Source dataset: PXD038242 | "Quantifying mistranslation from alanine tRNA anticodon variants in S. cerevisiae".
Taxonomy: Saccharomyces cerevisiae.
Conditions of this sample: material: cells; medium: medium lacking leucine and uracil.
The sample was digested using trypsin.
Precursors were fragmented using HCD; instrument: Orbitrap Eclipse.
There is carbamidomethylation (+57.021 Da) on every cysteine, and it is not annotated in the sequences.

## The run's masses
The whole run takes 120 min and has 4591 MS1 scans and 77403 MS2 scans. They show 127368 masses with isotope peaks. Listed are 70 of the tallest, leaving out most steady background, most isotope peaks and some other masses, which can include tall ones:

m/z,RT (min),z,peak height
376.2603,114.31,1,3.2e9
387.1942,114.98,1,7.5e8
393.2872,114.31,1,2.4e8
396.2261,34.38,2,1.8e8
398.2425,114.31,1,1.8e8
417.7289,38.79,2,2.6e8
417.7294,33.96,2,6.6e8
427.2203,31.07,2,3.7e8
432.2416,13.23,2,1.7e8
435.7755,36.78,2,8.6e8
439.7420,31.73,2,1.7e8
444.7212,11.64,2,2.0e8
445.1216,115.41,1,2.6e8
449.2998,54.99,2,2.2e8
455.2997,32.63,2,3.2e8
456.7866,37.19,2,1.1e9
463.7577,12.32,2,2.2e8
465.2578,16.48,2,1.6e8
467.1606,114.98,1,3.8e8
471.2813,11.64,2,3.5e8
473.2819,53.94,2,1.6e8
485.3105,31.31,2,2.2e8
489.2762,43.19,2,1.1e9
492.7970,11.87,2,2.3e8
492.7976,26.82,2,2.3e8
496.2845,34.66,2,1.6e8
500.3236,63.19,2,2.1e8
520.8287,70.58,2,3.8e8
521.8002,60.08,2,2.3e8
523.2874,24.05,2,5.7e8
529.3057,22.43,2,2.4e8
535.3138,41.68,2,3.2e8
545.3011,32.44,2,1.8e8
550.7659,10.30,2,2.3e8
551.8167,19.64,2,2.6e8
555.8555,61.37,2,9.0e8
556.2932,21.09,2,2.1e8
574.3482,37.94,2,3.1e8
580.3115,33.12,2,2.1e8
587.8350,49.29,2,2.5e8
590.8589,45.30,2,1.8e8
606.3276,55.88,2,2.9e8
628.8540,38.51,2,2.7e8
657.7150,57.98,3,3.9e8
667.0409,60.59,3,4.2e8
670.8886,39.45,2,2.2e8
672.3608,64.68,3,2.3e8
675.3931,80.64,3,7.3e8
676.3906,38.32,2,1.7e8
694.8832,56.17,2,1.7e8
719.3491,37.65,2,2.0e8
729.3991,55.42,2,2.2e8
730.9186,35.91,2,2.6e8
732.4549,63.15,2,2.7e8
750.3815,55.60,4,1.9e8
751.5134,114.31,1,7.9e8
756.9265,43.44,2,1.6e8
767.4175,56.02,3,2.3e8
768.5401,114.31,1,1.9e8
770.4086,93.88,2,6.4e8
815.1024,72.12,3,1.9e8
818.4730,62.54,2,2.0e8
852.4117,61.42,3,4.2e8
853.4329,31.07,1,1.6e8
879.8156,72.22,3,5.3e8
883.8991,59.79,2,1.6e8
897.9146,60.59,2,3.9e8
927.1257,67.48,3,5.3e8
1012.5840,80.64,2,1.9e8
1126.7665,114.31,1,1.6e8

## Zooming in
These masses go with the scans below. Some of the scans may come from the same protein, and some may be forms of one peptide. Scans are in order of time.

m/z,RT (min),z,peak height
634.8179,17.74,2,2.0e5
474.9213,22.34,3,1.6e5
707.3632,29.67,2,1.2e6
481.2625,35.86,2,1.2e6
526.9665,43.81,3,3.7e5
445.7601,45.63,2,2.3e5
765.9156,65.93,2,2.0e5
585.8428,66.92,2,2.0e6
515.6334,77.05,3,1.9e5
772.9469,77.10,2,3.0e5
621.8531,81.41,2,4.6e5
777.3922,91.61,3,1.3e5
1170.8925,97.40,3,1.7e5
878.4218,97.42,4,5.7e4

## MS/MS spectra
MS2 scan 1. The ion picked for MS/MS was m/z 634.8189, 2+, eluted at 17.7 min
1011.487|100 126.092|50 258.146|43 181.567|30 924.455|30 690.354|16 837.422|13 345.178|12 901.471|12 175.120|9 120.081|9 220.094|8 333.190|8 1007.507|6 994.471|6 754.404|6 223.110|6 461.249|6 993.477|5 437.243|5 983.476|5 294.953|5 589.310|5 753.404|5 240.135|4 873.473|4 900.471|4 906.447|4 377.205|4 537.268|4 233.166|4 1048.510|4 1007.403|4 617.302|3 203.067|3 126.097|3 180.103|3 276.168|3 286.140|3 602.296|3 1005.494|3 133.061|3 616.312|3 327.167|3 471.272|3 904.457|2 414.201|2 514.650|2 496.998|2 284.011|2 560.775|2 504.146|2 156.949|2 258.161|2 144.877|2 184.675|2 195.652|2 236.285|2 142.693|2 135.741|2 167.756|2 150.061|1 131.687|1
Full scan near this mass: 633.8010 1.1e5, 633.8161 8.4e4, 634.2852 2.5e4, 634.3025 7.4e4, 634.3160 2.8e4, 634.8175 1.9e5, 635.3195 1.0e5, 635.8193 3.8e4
Putative IDs: {"SK(ac)SSFTQQGTR": "very high"}
What each peak is:
immonium F: 120.081
immonium K(ac)-NH3: 126.092
y1: 175.120
b2-H2O: 240.135
b2: 258.146
y2-H2O: 258.161
y2: 276.168
b3-H2O: 327.167
y3: 333.190
b3: 345.178
b4-H2O: 414.201
y4: 461.249
y5: 589.310
y6: 690.354
y7: 837.422
y8-H2O: 906.447
y8: 924.455
b9: 993.477
y9-NH3: 994.471
y9: 1011.487

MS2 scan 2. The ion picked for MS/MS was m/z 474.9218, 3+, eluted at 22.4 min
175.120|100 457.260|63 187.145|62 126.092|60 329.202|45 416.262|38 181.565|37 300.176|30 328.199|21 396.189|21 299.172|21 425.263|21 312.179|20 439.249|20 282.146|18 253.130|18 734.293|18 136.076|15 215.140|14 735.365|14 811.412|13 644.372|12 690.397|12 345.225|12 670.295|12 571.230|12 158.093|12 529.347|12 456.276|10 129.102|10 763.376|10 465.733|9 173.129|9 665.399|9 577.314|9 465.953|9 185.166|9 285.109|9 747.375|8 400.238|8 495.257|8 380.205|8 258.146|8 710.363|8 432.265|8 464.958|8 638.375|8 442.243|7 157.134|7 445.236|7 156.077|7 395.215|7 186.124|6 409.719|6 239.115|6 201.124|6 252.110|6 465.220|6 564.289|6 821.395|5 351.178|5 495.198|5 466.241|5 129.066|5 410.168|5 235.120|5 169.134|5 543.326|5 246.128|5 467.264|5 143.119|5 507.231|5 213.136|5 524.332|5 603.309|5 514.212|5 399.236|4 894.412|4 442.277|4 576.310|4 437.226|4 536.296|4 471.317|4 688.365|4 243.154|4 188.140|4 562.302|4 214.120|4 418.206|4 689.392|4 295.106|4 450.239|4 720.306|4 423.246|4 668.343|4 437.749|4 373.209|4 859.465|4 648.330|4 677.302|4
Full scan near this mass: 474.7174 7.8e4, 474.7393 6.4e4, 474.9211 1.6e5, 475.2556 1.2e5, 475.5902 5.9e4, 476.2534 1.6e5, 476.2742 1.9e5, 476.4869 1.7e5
Putative IDs: {"GGVNHVSQDLAK(ac)R": "high"}
What each peak is:
immonium K(ac)-NH3: 126.092
immonium K(ac): 143.119
y1-NH3: 158.093
y1: 175.120
a3: 186.124
b3: 214.120
y2-NH3: 328.199
y2: 345.225
VNH internal: 351.178
y3-NH3: 399.236
y3: 416.262
a5: 437.226
b5: 465.220
y4: 529.347
a6: 536.296
b6: 564.289
y5: 644.372
y7: 859.465
b9: 894.412

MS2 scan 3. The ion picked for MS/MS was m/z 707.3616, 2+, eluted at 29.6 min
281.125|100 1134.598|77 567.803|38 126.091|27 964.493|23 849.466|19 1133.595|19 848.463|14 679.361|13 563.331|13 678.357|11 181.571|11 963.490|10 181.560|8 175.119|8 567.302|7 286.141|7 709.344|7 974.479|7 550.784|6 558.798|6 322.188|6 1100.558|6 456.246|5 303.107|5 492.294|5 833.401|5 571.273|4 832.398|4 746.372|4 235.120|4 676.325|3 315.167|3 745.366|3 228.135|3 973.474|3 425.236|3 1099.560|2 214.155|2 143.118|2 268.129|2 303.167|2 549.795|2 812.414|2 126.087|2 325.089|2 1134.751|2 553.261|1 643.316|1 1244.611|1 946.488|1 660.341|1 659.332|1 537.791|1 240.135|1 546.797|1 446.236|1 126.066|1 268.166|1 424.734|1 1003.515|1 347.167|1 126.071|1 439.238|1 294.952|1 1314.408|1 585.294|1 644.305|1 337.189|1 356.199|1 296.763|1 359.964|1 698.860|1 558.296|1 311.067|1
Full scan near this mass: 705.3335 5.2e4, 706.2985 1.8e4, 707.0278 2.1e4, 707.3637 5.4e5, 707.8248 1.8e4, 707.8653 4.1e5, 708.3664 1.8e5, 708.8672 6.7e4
Putative IDs: {"K(ac)GSPK(ac)SPAMVGDR": "low"}
What each peak is:
immonium K(ac)-NH3: 126.091
a1: 143.118
y1: 175.119
b2: 228.135
b3: 315.167
y3: 347.167
y4: 446.236
y7: 745.366
y8: 832.398
y10: 1099.560

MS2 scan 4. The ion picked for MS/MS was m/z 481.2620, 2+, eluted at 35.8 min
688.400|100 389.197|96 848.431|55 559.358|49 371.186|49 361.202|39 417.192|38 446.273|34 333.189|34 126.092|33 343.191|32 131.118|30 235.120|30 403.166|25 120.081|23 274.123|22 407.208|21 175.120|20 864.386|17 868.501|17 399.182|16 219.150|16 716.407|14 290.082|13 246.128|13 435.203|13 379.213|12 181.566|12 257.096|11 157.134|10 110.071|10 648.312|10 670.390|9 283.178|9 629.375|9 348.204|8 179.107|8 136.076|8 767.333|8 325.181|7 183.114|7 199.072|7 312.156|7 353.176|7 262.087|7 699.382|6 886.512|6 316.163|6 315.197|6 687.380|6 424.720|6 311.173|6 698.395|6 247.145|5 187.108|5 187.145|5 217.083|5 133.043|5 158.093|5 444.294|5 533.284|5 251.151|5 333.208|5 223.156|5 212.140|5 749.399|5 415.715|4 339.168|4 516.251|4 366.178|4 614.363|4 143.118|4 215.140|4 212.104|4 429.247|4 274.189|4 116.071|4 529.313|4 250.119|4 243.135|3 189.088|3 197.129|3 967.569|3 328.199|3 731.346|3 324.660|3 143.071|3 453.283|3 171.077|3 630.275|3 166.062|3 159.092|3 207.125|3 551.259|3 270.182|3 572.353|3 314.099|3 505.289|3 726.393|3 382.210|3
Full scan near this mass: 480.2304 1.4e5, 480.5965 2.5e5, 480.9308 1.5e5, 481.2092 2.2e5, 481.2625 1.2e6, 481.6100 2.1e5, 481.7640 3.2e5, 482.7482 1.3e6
Putative IDs: {"LCELIGTR": "very high"}
What each peak is:
immonium C(cam): 133.043
y1-NH3: 158.093
y1: 175.120
a2: 246.128
b2: 274.123
y3-NH3: 316.163
y3: 333.189
b3: 403.166
y7-H2O 2+: 415.715
y7 2+: 424.720
y4-NH3: 429.247
y4: 446.273
b4: 516.251
y5: 559.358
y6-H2O: 670.390
y6: 688.400
y7: 848.431

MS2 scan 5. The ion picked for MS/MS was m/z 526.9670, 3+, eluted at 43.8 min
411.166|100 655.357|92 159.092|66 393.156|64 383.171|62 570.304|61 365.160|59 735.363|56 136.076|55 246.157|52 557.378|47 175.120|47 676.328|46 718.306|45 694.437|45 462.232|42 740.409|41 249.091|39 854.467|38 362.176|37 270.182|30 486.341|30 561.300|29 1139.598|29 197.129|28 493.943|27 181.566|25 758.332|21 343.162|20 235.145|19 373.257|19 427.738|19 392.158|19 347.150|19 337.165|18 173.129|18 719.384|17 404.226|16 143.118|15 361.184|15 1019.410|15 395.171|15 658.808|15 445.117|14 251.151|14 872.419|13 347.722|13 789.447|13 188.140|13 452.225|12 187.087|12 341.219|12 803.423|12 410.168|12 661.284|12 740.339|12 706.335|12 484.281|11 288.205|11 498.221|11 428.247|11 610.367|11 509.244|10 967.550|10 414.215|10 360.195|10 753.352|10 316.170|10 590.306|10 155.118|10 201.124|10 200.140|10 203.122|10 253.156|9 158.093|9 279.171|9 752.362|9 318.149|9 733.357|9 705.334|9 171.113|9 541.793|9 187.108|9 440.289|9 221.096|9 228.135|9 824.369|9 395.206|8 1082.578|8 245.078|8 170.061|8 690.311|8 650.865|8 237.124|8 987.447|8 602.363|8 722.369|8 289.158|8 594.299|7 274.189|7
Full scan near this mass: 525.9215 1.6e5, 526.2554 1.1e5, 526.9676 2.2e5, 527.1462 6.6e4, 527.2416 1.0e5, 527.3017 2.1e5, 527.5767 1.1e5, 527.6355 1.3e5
Putative IDs: {"VK(ac)K(ac)GDICHAIVVR": "high"}
What each peak is:
immonium K(ac): 143.118
y1-NH3: 158.093
y1: 175.120
b2-NH3: 253.156
b2: 270.182
y2: 274.189
K(ac)GD internal: 343.162
y6 2+: 347.722
y3: 373.257
y7 2+: 427.738
b3: 440.289
y8 2+: 484.281
y4: 486.341
y12 3+: 493.943
y9 2+: 541.793
y5: 557.378
y10-H2O 2+: 561.300
y10 2+: 570.304
y11 2+: 655.357
y6: 694.437
y12 2+: 740.409
y7: 854.467
y8: 967.550
y9: 1082.578
y10: 1139.598

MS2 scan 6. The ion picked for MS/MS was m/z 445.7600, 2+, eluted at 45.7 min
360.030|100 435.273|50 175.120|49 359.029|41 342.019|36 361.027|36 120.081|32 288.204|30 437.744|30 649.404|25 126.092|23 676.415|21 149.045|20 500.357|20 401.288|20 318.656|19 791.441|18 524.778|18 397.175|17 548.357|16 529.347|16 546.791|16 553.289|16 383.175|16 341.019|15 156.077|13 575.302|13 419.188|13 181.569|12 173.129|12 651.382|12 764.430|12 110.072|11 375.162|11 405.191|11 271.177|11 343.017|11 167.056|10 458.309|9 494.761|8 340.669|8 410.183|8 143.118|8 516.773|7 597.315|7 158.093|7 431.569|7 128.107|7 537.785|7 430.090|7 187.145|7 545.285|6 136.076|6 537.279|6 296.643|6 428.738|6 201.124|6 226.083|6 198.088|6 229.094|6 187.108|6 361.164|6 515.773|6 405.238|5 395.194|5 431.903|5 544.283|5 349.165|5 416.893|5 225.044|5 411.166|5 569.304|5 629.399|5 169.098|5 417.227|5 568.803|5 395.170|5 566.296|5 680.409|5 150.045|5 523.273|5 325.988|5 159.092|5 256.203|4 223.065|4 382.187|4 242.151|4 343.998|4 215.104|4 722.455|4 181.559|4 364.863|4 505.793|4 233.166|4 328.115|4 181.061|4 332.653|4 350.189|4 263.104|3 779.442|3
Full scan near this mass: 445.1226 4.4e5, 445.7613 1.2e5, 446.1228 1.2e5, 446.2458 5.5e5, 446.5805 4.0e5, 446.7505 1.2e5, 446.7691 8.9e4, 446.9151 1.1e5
Putative IDs: {"VDFAK(ac)LR": "very high"}
What each peak is:
immonium F: 120.081
immonium K(ac)-NH3: 126.092
immonium K(ac): 143.118
y1-NH3: 158.093
y1: 175.120
a2: 187.108
b2: 215.104
y2-NH3: 271.177
y2: 288.204
b6-NH3 2+: 350.189
y3: 458.309
y4: 529.347
y5: 676.415
y6: 791.441
Looks chimeric with: QDTLFLR, charge 2, m/z 446.75; its peaks: y3 435.273, y4 548.357, y5 649.404, y6 764.430

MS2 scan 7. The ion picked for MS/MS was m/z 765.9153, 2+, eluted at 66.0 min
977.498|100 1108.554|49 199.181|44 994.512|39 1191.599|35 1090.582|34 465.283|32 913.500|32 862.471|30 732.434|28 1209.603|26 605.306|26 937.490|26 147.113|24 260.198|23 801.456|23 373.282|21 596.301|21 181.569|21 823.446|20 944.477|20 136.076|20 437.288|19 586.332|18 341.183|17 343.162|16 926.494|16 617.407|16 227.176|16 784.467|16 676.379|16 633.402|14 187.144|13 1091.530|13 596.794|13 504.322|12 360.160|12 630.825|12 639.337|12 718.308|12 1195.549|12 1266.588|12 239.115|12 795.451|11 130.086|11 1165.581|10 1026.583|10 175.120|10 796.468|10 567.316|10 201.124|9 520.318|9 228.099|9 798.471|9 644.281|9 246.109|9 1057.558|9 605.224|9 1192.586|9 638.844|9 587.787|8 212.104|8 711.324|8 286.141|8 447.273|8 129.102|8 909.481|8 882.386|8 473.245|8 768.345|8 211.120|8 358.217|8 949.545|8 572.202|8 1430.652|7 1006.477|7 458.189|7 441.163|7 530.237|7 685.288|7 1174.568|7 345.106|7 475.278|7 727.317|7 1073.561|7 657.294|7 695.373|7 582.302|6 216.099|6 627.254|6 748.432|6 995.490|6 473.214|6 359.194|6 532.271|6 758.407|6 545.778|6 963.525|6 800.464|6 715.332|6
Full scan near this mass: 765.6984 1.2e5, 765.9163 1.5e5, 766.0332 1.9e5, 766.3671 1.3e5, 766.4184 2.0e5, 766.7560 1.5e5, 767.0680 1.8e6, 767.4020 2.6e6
Putative IDs: unknown

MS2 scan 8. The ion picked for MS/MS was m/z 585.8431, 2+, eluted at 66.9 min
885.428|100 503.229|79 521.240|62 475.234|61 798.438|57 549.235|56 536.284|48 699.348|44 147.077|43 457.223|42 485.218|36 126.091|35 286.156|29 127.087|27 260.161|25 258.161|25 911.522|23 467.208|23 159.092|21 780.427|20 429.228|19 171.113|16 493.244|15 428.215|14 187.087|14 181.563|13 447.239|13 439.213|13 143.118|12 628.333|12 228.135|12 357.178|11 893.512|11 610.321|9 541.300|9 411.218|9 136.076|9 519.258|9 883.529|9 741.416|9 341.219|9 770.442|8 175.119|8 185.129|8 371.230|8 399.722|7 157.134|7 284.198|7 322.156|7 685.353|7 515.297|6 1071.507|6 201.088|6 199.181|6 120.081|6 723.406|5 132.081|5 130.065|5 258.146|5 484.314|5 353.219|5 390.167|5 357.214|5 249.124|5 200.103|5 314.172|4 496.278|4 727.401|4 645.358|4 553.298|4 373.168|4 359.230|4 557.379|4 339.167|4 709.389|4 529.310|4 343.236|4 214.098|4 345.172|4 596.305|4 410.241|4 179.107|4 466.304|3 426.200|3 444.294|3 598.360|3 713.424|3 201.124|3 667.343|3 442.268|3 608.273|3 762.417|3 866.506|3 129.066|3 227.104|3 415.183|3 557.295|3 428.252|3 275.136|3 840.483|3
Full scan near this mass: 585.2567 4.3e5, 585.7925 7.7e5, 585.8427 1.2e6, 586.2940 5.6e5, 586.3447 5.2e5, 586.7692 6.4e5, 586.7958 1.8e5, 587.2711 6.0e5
Putative IDs: {"IAEGK(ac)SLGIIGA": "very high"}
What each peak is:
immonium K(ac)-NH3: 126.091
y2-H2O: 129.066
immonium K(ac): 143.118
y2: 147.077
a2: 157.134
b2: 185.129
y3: 260.161
b3: 314.172
b8 2+: 399.722
b5: 541.300
b6-H2O: 610.321
b6: 628.333
a7: 713.424
b7-H2O: 723.406
b7: 741.416
a8: 770.442
b8-H2O: 780.427
b8: 798.438
y9-NH3: 840.483
a9: 883.529
b9-H2O: 893.512
b9: 911.522

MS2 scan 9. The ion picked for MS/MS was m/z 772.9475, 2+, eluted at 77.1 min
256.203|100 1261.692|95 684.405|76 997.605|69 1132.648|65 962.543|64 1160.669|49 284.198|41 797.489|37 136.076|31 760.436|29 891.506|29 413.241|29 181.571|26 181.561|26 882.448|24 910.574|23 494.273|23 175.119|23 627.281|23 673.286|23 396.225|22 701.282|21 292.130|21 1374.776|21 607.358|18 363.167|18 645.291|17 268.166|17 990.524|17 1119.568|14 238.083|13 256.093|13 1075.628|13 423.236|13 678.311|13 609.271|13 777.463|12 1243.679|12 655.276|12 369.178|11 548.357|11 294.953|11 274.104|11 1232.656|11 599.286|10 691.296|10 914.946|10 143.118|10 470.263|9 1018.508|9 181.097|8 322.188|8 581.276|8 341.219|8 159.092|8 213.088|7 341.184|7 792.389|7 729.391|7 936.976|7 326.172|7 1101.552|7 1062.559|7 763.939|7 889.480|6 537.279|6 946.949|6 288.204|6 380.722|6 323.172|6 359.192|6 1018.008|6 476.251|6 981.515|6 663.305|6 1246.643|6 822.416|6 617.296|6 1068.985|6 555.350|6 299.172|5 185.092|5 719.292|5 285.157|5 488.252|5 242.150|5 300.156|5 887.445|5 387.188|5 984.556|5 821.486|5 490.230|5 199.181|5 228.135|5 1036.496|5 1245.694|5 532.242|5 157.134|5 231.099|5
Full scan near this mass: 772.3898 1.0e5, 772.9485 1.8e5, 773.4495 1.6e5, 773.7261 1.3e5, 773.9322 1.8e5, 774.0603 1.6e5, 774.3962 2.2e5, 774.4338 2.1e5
Putative IDs: {"K(ac)LEGLANK(ac)LATFR": "high"}
What each peak is:
a1: 143.118
y1: 175.119
GLA internal: 242.150
a2: 256.203
b2: 284.198
LAN internal: 299.172
LEG internal: 300.156
y2: 322.188
y6-NH3 2+: 380.722
b3: 413.241
y3: 423.236
b4: 470.263
y4: 494.273
y5: 607.358
y6-NH3: 760.436
prec-H2O 2+: 763.939
y6: 777.463
y7: 891.506
y8: 962.543
y9: 1075.628
y10: 1132.648
y11-H2O: 1243.679
y11: 1261.692
y12: 1374.776

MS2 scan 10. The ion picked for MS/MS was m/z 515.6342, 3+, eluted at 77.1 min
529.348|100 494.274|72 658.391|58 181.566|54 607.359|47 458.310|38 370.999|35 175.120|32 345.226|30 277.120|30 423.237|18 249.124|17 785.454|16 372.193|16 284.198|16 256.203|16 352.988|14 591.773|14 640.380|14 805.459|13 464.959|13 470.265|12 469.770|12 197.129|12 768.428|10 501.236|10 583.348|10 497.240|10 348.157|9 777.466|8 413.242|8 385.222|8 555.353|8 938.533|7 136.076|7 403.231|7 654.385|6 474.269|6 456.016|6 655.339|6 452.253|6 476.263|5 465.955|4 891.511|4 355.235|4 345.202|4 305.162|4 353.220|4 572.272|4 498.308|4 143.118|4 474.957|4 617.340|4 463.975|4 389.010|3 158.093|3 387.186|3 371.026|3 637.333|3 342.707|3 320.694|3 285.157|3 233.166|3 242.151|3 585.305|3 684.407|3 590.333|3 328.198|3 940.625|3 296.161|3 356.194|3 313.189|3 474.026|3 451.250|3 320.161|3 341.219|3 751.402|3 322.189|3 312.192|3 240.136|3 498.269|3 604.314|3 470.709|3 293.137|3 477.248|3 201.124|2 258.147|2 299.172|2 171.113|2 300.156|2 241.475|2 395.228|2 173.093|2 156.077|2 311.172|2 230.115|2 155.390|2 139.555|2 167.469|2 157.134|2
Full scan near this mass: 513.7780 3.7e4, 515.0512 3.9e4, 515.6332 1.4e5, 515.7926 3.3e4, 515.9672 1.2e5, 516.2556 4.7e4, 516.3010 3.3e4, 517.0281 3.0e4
The same neutral mass as scan 9, in a different charge state and at about the same time. Shared peaks include that scan's b4, y1, y2, y3, y4, y5, y6 and y7.
Putative IDs: {"K(ac)LEGLANK(ac)LATFR": "high"}
What each peak is:
a1: 143.118
y1-NH3: 158.093
y1: 175.120
GLA internal: 242.151
a2: 256.203
b2: 284.198
LAN internal: 299.172
LEG internal: 300.156
y2-NH3: 305.162
ATF internal: 320.161
y2: 322.189
K(ac)LA internal: 355.235
ANK(ac) internal: 356.194
b3-H2O: 395.228
b3: 413.242
y3: 423.237
b4-H2O: 452.253
b8 2+: 469.770
b4: 470.265
y4-H2O: 476.263
y4-NH3: 477.248
y4: 494.274
a5: 555.353
b5: 583.348
y5-NH3: 590.333
y5: 607.359
b6: 654.385
b7-NH3: 751.402
b7: 768.428
y6: 777.466
y7: 891.511
b8: 938.533

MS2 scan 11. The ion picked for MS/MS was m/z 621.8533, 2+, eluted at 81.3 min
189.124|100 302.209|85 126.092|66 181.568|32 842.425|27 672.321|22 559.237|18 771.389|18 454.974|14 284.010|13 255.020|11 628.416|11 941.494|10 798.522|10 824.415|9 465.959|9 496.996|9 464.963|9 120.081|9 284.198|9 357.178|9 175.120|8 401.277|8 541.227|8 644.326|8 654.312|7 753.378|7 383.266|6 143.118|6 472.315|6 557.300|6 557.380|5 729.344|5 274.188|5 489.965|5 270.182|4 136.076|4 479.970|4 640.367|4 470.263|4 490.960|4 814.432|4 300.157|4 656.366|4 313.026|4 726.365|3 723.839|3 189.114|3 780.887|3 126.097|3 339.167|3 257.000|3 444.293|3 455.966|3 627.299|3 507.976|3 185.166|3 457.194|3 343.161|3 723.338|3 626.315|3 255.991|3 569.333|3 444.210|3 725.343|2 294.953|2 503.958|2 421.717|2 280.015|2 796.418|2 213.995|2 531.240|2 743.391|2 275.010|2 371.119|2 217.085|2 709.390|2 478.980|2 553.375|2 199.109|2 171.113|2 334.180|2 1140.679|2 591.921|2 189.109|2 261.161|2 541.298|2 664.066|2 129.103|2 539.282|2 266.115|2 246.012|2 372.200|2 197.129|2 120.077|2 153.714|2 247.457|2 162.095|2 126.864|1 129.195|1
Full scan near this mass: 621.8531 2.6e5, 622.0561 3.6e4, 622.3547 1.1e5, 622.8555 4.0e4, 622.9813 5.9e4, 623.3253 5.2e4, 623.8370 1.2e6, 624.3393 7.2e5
Putative IDs: no peptide assigned

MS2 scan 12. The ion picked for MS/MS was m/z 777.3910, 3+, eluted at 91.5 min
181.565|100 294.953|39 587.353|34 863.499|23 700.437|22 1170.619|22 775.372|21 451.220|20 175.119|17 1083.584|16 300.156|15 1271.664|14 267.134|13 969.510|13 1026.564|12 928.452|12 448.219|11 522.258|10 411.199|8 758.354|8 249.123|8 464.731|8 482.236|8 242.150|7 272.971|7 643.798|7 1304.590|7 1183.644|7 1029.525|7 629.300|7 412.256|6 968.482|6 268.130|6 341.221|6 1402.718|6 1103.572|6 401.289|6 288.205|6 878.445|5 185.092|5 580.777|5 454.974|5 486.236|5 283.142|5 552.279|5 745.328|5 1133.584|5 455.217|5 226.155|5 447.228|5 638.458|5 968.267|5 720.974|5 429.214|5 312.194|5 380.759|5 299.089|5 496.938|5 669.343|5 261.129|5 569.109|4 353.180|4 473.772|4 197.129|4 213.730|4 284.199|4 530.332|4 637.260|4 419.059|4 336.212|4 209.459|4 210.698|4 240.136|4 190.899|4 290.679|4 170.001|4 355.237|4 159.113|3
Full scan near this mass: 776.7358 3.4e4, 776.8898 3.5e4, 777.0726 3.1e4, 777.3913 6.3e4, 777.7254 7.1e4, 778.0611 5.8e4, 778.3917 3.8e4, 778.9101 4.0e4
Putative IDs: {"PGQQAFEK(ac)MTSGYYLGELLR": "very high"}
What each peak is:
y1: 175.119
b3: 283.142
y2: 288.205
LGE internal: 300.156
y3: 401.289
b4: 411.199
FEK(ac)-H2O internal: 429.214
FEK(ac) internal: 447.228
b8 2+: 464.731
b5: 482.236
y4: 530.332
b10 2+: 580.777
y5: 587.353
b6: 629.300
b12-H2O 2+: 643.798
y6: 700.437
b7: 758.354
y7: 863.499
b8: 928.452
y8: 1026.564
y9: 1083.584
y10: 1170.619
y11: 1271.664
b12: 1304.590
y12: 1402.718

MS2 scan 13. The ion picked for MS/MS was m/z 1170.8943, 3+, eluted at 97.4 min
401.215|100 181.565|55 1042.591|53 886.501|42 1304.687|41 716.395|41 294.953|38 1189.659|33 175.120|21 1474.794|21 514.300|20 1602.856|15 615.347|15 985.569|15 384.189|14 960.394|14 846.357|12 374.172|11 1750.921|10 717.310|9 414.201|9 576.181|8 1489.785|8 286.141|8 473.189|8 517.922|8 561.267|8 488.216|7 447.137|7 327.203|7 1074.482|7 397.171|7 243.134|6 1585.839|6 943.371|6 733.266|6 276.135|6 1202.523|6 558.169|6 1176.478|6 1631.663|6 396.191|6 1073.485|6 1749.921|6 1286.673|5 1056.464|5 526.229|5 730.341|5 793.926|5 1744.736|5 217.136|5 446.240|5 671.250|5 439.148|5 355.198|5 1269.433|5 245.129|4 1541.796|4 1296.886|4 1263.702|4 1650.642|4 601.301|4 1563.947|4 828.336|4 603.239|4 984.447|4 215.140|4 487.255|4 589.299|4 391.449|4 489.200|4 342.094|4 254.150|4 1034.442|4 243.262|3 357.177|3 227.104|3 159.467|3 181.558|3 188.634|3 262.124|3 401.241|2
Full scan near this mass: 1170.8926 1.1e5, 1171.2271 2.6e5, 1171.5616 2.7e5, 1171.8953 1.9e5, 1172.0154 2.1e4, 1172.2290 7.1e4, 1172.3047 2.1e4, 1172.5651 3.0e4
Putative IDs: {"IEDDPFENLEDTDDIFQK(ac)DFGVK(ac)TTLPER": "high"}
What each peak is:
y1: 175.120
a2: 215.140
PF-CO internal: 217.136
PE internal: 227.104
b2: 243.134
PF internal: 245.129
FQ internal: 276.135
K(ac)D internal: 286.141
GVK(ac) internal: 327.203
ENL internal: 357.177
PFE internal: 374.172
y3-NH3: 384.189
y3: 401.215
QK(ac)D internal: 414.201
FQK(ac) internal: 446.240
DTDD internal: 447.137
b4: 473.189
PFEN internal: 488.216
DPFE internal: 489.200
y4: 514.300
FQK(ac)D internal: 561.267
PFENL internal: 601.301
y5: 615.347
y6: 716.395
b6: 717.310
PFENLE internal: 730.341
b7-H2O: 828.336
b7: 846.357
y7: 886.501
b8-NH3: 943.371
b8: 960.394
y8: 985.569
y9: 1042.591
b9-NH3: 1056.464
b9: 1073.485
b9 iso1: 1074.482
y10: 1189.659
b10: 1202.523
y11-H2O: 1286.673
y11: 1304.687
y12: 1474.794
y13-NH3: 1585.839
y13: 1602.856
y14: 1749.921
y14 iso1: 1750.921

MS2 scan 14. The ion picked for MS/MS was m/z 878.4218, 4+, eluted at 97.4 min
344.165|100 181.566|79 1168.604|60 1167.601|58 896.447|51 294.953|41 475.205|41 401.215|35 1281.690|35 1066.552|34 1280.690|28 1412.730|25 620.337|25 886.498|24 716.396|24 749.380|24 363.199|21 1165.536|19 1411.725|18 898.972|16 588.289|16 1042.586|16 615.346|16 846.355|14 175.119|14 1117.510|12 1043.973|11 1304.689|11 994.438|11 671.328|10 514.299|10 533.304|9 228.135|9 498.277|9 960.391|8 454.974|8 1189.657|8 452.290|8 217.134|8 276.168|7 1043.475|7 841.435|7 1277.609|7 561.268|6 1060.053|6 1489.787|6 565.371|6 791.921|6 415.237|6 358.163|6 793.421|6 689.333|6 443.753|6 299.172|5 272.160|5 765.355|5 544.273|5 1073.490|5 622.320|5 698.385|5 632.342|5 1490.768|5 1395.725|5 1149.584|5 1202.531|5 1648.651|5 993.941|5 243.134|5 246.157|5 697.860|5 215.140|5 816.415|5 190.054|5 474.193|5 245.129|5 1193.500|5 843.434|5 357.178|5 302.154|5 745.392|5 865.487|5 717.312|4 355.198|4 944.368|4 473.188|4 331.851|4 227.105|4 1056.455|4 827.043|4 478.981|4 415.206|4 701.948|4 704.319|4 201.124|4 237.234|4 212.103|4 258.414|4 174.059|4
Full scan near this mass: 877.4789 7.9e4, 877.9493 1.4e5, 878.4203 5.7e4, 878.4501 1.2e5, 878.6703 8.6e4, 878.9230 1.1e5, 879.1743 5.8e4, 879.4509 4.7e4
The same neutral mass as scan 13, at another charge and at about the same time. Shared peaks include that scan's y3, y4, y5, y6, y7, y9, y10 and y11.
Putative IDs: {"IEDDPFENLEDTDDIFQK(ac)DFGVK(ac)TTLPER": "high"}
What each peak is:
y1: 175.119
a2: 215.140
b2: 243.134
y5-H2O 2+: 299.172
b3: 358.163
y3: 401.215
y7 2+: 443.753
b4: 473.188
y4: 514.299
y5: 615.346
y6-H2O: 698.385
y6: 716.396
b6: 717.312
y13-NH3 2+: 793.421
b7: 846.355
y7: 886.498
b8: 960.391
y9: 1042.586
b9-NH3: 1056.455
b9: 1073.490
y10: 1189.657
b10: 1202.531
y11: 1304.689
b14: 1648.651

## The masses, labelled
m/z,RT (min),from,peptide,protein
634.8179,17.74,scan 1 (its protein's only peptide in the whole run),SK(ac)SSFTQQGTR,TGL5 (rests on one peptide)
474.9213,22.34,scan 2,GGVNHVSQDLAK(ac)R,FMP32
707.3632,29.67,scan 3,K(ac)GSPK(ac)SPAMVGDR (only a guess),"MRPL38, if the peptide is right"
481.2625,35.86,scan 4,LCELIGTR,HXK1
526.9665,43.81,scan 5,VK(ac)K(ac)GDICHAIVVR,MRPL38
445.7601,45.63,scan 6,VDFAK(ac)LR,FMP32
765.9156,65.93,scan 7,unknown,-
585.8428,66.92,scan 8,IAEGK(ac)SLGIIGA,HXK1
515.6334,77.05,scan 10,K(ac)LEGLANK(ac)LATFR,SFT1
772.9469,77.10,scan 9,K(ac)LEGLANK(ac)LATFR,SFT1
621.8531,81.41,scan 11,unknown,-
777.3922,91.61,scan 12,PGQQAFEK(ac)MTSGYYLGELLR,HXK1
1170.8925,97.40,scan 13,IEDDPFENLEDTDDIFQK(ac)DFGVK(ac)TTLPER,HXK1
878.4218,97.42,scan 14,IEDDPFENLEDTDDIFQK(ac)DFGVK(ac)TTLPER,HXK1

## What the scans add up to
- Scans 2 and 6: 2 peptides of Protein FMP32, mitochondrial (FMP32, P43557). These scans cover residues 64-76 and 88-94 of its 207 residues.
- Scans 4, 8, 12, 13 and 14: 4 peptides of Hexokinase-1 (HXK1, P04806). These scans cover residues 296-315, 350-378, 384-391 and 474-485 of its 485 residues.